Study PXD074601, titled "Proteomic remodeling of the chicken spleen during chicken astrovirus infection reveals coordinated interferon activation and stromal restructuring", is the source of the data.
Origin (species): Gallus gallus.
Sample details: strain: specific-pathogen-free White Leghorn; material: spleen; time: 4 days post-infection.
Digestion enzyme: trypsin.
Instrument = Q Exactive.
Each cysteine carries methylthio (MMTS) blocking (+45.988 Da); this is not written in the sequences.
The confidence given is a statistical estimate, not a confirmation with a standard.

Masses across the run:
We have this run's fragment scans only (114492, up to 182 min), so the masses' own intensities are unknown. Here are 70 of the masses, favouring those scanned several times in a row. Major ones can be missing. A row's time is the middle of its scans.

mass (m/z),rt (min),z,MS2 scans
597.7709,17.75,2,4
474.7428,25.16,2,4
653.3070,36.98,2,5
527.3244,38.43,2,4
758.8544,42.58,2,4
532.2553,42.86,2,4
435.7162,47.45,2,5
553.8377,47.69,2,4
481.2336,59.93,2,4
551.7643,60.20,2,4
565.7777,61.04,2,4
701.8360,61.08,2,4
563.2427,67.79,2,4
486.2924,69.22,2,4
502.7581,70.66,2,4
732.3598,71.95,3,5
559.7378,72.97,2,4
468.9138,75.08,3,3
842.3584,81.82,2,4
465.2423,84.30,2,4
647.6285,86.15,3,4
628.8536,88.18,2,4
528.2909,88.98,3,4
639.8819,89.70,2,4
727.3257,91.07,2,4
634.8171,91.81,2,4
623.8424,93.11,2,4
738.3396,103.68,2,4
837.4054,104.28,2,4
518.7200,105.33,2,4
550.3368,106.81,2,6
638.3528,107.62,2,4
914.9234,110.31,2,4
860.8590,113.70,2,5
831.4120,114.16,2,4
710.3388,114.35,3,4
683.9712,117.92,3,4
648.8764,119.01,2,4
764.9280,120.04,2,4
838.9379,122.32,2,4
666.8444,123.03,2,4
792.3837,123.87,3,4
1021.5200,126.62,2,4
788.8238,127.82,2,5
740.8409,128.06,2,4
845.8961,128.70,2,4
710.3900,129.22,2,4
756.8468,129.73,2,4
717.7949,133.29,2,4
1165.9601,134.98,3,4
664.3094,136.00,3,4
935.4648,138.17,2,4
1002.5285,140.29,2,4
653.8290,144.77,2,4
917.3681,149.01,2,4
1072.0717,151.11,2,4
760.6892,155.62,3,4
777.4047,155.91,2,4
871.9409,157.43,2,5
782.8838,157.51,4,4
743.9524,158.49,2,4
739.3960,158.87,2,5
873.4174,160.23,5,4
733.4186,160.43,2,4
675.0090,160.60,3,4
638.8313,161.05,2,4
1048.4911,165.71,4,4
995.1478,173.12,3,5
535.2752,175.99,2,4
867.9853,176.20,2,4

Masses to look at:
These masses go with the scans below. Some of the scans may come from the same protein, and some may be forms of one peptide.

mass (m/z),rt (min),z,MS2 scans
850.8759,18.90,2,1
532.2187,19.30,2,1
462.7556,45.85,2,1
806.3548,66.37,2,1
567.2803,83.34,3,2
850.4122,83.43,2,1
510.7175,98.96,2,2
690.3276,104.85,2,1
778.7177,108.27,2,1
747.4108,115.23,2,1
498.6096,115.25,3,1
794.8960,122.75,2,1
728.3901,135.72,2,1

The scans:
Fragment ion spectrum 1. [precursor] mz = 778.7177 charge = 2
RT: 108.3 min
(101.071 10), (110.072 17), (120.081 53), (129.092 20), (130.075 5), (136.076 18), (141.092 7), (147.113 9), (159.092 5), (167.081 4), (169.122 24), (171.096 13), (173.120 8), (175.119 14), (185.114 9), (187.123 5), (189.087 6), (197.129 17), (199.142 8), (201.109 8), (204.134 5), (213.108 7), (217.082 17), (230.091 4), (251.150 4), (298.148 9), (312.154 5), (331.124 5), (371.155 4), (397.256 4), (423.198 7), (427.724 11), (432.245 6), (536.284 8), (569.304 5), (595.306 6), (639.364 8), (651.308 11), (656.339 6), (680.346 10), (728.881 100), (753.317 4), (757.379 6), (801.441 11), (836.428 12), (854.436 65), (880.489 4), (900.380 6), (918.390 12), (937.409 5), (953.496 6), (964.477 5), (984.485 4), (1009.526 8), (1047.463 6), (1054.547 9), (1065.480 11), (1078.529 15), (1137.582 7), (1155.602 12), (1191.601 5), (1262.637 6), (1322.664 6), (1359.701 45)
Labelled peaks: nothing assigned
Candidate: no confident match

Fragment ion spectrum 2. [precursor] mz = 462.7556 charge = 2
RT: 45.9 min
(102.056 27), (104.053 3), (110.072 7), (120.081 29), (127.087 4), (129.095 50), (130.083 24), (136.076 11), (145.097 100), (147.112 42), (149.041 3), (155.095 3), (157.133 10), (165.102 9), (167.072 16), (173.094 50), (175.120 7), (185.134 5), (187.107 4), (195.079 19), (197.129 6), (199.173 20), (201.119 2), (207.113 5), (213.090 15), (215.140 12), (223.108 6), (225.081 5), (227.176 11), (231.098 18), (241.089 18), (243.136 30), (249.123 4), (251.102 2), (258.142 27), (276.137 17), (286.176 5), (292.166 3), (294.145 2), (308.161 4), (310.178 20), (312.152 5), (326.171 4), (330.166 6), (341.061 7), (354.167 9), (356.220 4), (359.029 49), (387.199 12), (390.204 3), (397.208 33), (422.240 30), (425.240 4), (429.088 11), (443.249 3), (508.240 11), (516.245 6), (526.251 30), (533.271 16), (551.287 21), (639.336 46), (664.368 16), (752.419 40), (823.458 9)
Labelled peaks:
  102.056 imm E
  136.076 imm Y
  145.097 a2
  147.112 y1
  173.094 b2
  286.176 b3
  292.166 y2-H2O
  310.178 y2
  330.166 internal IES
  356.220 internal IIE
  397.208 y3
  443.249 internal IIES
  508.240 y4-H2O
  526.251 y4
  639.336 y5
  752.419 y6
  823.458 y7
Candidate: TAIIESYK
Estimated confidence: near certain, 99%
Protein: Platelet glycoprotein 4 (RCJMB04_5p23, Q5ZLI8)

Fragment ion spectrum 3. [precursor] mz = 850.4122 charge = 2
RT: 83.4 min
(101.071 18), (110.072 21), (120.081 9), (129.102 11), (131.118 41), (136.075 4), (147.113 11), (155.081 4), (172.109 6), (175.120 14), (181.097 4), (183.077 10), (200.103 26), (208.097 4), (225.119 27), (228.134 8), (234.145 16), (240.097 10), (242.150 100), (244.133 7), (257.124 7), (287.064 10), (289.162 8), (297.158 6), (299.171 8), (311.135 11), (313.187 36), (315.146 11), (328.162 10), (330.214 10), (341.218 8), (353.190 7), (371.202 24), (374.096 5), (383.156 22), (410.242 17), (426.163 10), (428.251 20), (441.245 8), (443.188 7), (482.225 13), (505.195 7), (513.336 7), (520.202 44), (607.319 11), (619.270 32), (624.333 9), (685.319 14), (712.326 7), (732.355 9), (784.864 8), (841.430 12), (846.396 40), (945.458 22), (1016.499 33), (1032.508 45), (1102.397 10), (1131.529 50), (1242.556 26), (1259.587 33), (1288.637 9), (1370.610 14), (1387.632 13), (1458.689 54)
Labelled peaks:
  101.071 imm Q
  110.072 imm H
  129.102 y1-H2O
  147.113 y1
  172.109 internal QA-CO
  200.103 internal QA
  228.134 internal NI
  234.145 y2
  242.150 b2
  257.124 internal QQ
  287.064 internal CH
  313.187 b3
  328.162 internal QAQ
  353.190 y3-H2O
  371.202 y3
  374.096 internal CHS
  441.245 b4
  443.188 internal AQQD
  520.202 y4
  619.270 y5
  685.319 y12-H2O^2
  732.355 y6
  784.864 y14-H2O^2
  846.396 y7
  945.458 y8
  1016.499 y9
  1131.529 y10
  1242.556 y11-NH3
  1259.587 y11
  1370.610 y12-NH3
  1458.689 y13
Candidate: LQAQQDAVNIVCHSK
Estimated confidence: near certain, 99%
Protein: 26S proteasome non-ATPase regulatory subunit 4 (RCJMB04_31h10, Q5ZI14)

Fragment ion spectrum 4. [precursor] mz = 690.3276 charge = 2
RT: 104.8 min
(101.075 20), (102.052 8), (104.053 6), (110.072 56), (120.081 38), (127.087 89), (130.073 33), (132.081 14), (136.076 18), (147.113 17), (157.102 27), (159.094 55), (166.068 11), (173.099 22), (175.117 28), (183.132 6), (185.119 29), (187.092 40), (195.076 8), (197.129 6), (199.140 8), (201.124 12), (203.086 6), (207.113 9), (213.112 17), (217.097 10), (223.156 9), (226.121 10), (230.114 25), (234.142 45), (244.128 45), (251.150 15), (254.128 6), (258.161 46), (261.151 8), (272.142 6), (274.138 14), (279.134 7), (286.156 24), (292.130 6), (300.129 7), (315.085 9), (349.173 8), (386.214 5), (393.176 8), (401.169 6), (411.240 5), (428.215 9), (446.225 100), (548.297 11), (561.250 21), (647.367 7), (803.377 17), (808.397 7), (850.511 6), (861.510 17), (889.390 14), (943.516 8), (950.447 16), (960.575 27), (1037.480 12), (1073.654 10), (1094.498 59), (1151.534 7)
Labelled peaks:
  120.081 imm F
  147.113 y1
  159.094 imm W
  234.142 y2
  258.161 a2
  286.156 b2
  292.130 internal GSF
  349.173 y3
  428.215 y4-H2O
  446.225 y4
  561.250 y5
  803.377 y7
  950.447 y8
  1037.480 y9
  1094.498 y10
Candidate: VWGSFLEDPDSK
Estimated confidence: near certain, 99%
Protein: 17S U2 SnRNP complex component HTATSF1 (HTATSF1, F1P1G7)

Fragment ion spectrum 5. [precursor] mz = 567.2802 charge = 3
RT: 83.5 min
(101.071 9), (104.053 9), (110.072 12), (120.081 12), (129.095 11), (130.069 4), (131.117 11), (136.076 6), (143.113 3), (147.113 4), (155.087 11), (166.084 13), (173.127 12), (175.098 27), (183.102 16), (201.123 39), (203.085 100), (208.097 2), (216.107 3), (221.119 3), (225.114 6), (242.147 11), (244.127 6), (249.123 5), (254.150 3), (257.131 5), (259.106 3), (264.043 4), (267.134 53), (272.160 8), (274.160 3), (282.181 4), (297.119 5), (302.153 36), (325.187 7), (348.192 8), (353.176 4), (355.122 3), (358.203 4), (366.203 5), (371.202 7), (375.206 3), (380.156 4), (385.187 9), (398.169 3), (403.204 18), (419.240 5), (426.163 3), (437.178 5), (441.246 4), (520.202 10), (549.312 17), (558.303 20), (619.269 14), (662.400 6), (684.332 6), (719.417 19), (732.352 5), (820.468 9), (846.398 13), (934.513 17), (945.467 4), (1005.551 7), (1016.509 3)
The same neutral mass as scan 3, in a different charge state and at about the same time. The peaks in common include that scan's y1, y3, y4, y5, y6, y7, y8 and y9.
Labelled peaks:
  101.071 imm Q
  110.072 imm H
  147.113 y1
  242.147 b2
  371.202 y3
  441.246 b4
  520.202 y4
  619.269 y5
  684.332 b6
  732.352 y6
  846.398 y7
  945.467 y8
  1016.509 y9
Candidate: LQAQQDAVNIVCHSK
Estimated confidence: very likely, 90%
Protein: 26S proteasome non-ATPase regulatory subunit 4 (RCJMB04_31h10, Q5ZI14)

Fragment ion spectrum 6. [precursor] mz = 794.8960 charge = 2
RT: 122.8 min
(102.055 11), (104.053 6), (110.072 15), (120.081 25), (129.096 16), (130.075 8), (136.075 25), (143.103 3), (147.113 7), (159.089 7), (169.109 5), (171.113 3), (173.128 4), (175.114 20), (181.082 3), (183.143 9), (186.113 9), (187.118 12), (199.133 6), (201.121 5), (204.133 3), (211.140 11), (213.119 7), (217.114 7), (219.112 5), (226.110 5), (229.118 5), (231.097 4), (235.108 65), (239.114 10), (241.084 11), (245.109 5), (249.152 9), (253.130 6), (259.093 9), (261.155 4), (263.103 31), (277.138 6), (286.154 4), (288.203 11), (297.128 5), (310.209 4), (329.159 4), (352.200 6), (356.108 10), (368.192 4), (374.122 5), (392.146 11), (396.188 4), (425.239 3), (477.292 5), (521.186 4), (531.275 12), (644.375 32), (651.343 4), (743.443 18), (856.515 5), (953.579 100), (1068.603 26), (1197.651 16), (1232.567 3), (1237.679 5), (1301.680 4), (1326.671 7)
Labelled peaks:
  102.055 imm E
  120.081 imm F
  231.097 internal EE-CO
  235.108 a2
  259.093 internal EE
  263.103 b2
  288.203 y2
  356.108 internal EED-H2O
  374.122 internal EED
  392.146 b3
  425.239 internal DPLV
  477.292 y8^2
  521.186 b4
  644.375 y5
  743.443 y6
  856.515 y7
  953.579 y8
  1068.603 y9
  1197.651 y10
  1326.671 y11
Candidate: DFEEDPLVLNEIR
Estimated confidence: near certain, 99%
Protein: 17S U2 SnRNP complex component HTATSF1 (HTATSF1, F1P1G7)

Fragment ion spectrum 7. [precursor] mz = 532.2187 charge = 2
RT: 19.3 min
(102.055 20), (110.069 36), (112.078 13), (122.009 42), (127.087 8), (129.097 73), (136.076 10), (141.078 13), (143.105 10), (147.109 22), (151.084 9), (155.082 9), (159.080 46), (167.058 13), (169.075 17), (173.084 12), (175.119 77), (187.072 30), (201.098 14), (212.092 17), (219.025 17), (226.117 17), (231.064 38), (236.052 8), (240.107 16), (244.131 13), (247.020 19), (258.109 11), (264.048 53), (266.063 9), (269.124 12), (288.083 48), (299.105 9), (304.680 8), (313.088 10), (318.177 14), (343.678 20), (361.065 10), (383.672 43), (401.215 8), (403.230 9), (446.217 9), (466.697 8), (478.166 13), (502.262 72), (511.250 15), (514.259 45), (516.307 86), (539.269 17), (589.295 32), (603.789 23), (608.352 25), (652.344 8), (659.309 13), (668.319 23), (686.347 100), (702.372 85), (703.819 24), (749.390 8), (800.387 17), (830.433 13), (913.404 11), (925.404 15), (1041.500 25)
Labelled peaks:
  122.009 a1
  236.052 a2
  244.131 y3-NH3
  247.020 b2-NH3
  264.048 b2
  318.177 y4
  343.678 y8^2
  361.065 b3-NH3
  502.262 y6
  589.295 y7
  686.347 y8
  800.387 y9
Candidate: CNNPSPSGGGK
Estimated confidence: near certain, 99%
Protein: Complement component C7 (C7, F1DQG4)

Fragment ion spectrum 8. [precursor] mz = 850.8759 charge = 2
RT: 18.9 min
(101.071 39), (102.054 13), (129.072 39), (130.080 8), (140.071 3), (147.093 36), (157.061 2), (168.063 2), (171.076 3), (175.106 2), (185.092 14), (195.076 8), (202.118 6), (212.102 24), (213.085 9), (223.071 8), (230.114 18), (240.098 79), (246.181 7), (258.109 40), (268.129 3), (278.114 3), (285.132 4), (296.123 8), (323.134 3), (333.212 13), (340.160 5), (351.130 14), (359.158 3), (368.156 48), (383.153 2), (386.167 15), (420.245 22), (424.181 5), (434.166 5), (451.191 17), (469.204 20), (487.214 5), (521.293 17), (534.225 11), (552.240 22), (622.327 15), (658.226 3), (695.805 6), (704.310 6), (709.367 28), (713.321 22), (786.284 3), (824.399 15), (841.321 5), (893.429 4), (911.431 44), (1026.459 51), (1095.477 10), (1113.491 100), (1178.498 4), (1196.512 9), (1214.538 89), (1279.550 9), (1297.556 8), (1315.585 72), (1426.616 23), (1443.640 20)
Labelled peaks:
  101.071 imm Q
  102.054 a1
  230.114 a2
  240.098 b2-H2O
  246.181 y2
  258.109 b2
  333.212 y3
  368.156 b3-H2O
  386.167 b3
  420.245 y4
  469.204 b4-H2O
  487.214 b4
  521.293 y5
  709.367 y7
  713.321 y14-H2O^2
  824.399 y8
  893.429 y9-H2O
  911.431 y9
  1026.459 y10
  1095.477 y11-H2O
  1113.491 y11
  1214.538 y12
  1315.585 y13
  1426.616 y14-NH3
  1443.640 y14
Candidate: EQQTTSDSDSTTSSVK
Estimated confidence: near certain, 99%
Protein: 17S U2 SnRNP complex component HTATSF1 (HTATSF1, F1P1G7)

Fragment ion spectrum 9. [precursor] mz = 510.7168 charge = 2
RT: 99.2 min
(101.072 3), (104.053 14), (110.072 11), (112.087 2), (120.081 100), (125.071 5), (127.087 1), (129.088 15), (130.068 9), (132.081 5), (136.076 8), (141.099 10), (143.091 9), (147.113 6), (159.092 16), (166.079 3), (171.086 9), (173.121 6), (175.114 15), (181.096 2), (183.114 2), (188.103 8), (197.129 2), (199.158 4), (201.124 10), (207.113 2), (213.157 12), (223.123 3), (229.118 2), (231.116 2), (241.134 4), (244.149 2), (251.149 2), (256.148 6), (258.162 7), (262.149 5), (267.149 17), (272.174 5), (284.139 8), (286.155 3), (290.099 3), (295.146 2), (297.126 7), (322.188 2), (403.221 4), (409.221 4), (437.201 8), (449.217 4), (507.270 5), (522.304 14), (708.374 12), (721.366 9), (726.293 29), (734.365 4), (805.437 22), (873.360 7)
Labelled peaks:
  112.087 imm R-NH3
  120.081 imm F
  267.149 a2
  290.099 internal SSD
  295.146 b2
  437.201 y3
  726.293 y6
  873.360 y7
Candidate: FFSSDICR
Estimated confidence: very likely, 90%
Protein: Platelet glycoprotein 4 (RCJMB04_5p23, Q5ZLI8)

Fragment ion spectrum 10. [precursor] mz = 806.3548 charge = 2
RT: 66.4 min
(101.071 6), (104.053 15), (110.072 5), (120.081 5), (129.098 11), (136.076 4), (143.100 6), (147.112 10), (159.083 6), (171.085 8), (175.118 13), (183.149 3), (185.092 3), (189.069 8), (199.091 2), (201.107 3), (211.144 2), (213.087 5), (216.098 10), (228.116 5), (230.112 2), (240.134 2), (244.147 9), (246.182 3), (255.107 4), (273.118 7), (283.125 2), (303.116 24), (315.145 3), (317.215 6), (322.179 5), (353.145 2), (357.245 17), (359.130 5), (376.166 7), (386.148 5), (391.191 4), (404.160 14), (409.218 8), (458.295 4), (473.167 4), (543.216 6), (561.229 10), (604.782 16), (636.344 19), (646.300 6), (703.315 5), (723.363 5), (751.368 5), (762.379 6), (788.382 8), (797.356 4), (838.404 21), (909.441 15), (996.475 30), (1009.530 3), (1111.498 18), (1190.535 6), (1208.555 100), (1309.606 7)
Labelled peaks:
  104.053 imm M
  120.081 imm F
  175.118 y1
  185.092 internal PD-CO
  189.069 b2
  213.087 internal PD
  216.098 internal NT
  255.107 internal GNT-H2O
  273.118 internal GNT
  303.116 b3
  376.166 a4
  386.148 b4-H2O
  404.160 b4
  409.218 y3
  604.782 y11^2
  636.344 y5
  646.300 y12-H2O^2
  703.315 y13-H2O^2
  751.368 y6
  797.356 prec-H2O^2
  838.404 y7
  909.441 y8
  996.475 y9
  1111.498 y10
  1190.535 y11-H2O
  1208.555 y11
  1309.606 y12
Candidate: MGNTPDSASDNLSFR
Estimated confidence: near certain, 99%
Protein: Inactive C-alpha-formylglycine-generating enzyme 2 (SUMF2, A0A8V1AJR1)

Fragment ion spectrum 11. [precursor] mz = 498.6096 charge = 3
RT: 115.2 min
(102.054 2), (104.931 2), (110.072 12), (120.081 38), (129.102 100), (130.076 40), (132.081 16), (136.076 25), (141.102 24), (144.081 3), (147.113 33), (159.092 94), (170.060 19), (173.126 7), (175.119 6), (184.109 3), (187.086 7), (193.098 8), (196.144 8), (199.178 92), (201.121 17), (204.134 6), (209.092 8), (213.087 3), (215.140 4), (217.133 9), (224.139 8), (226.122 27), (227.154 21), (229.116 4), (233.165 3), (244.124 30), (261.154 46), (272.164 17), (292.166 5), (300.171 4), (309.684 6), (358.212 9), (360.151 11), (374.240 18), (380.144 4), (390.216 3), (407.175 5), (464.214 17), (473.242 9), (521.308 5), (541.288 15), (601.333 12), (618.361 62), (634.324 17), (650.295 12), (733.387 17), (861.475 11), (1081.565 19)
Labelled peaks:
  120.081 imm F
  129.102 y1-H2O
  136.076 imm Y
  147.113 y1
  159.092 imm W
  199.178 a2
  213.087 internal DP
  261.154 y2
  292.166 internal YK
  300.171 internal LW
  309.684 y5^2
  358.212 internal PFL
  374.240 y3
  464.214 internal GYKD
  473.242 internal DPFL
  521.308 y4
  541.288 y9^2
  601.333 y5-NH3
  618.361 y5
  634.324 y10^2
  733.387 y6
  861.475 y7
  1081.565 y9
Candidate: ILWGYKDPFLNK
Estimated confidence: near certain, 99%
Protein: Platelet glycoprotein 4 (RCJMB04_5p23, Q5ZLI8)

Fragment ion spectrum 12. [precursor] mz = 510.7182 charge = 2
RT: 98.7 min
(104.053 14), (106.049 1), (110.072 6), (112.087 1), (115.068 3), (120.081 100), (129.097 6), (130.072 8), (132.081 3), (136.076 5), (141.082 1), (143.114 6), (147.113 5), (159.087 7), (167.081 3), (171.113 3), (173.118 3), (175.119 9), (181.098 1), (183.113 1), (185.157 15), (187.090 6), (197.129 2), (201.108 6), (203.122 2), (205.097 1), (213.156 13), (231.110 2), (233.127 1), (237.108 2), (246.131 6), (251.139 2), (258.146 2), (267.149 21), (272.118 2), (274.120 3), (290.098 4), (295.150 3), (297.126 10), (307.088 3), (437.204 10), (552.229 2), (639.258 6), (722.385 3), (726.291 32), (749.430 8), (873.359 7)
Same precursor as scan 9. The peaks in common include scan 9's y3, y6 and y7.
Labelled peaks:
  112.087 imm R-NH3
  120.081 imm F
  175.119 y1
  267.149 a2
  290.098 internal SSD
  307.088 y2-NH3
  437.204 y3
  552.229 y4
  639.258 y5
  726.291 y6
  873.359 y7
Candidate: FFSSDICR
Estimated confidence: near certain, 99%
Protein: Platelet glycoprotein 4 (RCJMB04_5p23, Q5ZLI8)

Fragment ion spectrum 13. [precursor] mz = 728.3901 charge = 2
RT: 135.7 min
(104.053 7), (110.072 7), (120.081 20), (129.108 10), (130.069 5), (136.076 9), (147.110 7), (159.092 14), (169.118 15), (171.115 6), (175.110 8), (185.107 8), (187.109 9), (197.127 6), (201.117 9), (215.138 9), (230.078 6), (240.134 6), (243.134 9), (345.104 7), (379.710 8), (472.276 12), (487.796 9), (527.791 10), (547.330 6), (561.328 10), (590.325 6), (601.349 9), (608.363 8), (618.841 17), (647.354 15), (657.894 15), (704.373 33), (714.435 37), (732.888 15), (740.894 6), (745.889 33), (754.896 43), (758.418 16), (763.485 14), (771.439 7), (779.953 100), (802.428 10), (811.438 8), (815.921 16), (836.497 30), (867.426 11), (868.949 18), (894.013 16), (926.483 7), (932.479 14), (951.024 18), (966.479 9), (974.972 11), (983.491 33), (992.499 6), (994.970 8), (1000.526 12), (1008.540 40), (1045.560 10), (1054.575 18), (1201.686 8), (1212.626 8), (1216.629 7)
Labelled peaks: nothing assigned
Candidate: not identified

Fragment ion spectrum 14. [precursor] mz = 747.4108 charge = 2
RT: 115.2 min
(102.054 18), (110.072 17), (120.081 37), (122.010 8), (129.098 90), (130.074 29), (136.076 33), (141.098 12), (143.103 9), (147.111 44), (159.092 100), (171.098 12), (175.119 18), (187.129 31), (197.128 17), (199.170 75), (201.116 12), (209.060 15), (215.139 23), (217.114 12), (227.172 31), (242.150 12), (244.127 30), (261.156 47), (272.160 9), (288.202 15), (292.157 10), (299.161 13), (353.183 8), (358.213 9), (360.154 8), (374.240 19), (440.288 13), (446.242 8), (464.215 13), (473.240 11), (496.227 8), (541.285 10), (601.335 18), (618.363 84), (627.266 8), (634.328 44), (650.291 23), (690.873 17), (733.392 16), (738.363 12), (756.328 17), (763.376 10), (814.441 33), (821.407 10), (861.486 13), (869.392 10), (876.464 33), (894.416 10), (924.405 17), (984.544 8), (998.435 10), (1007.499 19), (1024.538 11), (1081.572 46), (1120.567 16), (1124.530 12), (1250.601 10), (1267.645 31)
The same neutral mass as scan 11, in a different charge state and at about the same time. Recurring here: scan 11's y2, y3, y5, y6, y7, y9, y9^2 and y10^2.
Labelled peaks:
  120.081 imm F
  136.076 imm Y
  147.111 y1
  159.092 imm W
  227.172 b2
  244.127 y2-NH3
  261.156 y2
  358.213 internal PFL
  360.154 internal DPF
  374.240 y3
  464.215 internal GYKD
  473.240 internal DPFL
  541.285 y9^2
  601.335 y5-NH3
  618.363 y5
  634.328 y10^2
  690.873 y11^2
  733.392 y6
  861.486 y7
  876.464 b7
  1024.538 y8
  1081.572 y9
  1120.567 b9
  1250.601 y10-NH3
  1267.645 y10
Candidate: ILWGYKDPFLNK
Estimated confidence: near certain, 99%
Protein: Platelet glycoprotein 4 (RCJMB04_5p23, Q5ZLI8)

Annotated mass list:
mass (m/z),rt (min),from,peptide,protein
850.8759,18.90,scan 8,EQQTTSDSDSTTSSVK,HTATSF1
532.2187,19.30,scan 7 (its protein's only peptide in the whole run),CNNPSPSGGGK,Complement component C7 (F1DQG4) (rests on one peptide)
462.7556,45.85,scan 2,TAIIESYK,Platelet glycoprotein 4 (Q5ZLI8)
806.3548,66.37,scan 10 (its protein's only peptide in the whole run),MGNTPDSASDNLSFR,SUMF2 (rests on one peptide)
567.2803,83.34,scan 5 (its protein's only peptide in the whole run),LQAQQDAVNIVCHSK,26S proteasome non-ATPase regulatory subunit 4 (Q5ZI14) (rests on one peptide)
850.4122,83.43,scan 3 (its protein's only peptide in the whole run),LQAQQDAVNIVCHSK,26S proteasome non-ATPase regulatory subunit 4 (Q5ZI14) (rests on one peptide)
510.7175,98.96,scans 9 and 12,FFSSDICR,Platelet glycoprotein 4 (Q5ZLI8)
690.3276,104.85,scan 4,VWGSFLEDPDSK,HTATSF1
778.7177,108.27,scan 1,unknown,-
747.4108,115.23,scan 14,ILWGYKDPFLNK,Platelet glycoprotein 4 (Q5ZLI8)
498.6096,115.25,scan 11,ILWGYKDPFLNK,Platelet glycoprotein 4 (Q5ZLI8)
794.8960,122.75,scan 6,DFEEDPLVLNEIR,HTATSF1
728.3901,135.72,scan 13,unknown,-

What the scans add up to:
- Scans 2, 9, 11, 12 and 14: 3 peptides of Platelet glycoprotein 4 (RCJMB04_5p23, Q5ZLI8). These scans cover residues 177-188, 223-230 and 265-272 of its 471 residues.
- Scans 4, 6 and 8: 3 peptides of 17S U2 SnRNP complex component HTATSF1 (HTATSF1, F1P1G7). These scans cover residues 278-290 and 370-397 of its 450 residues.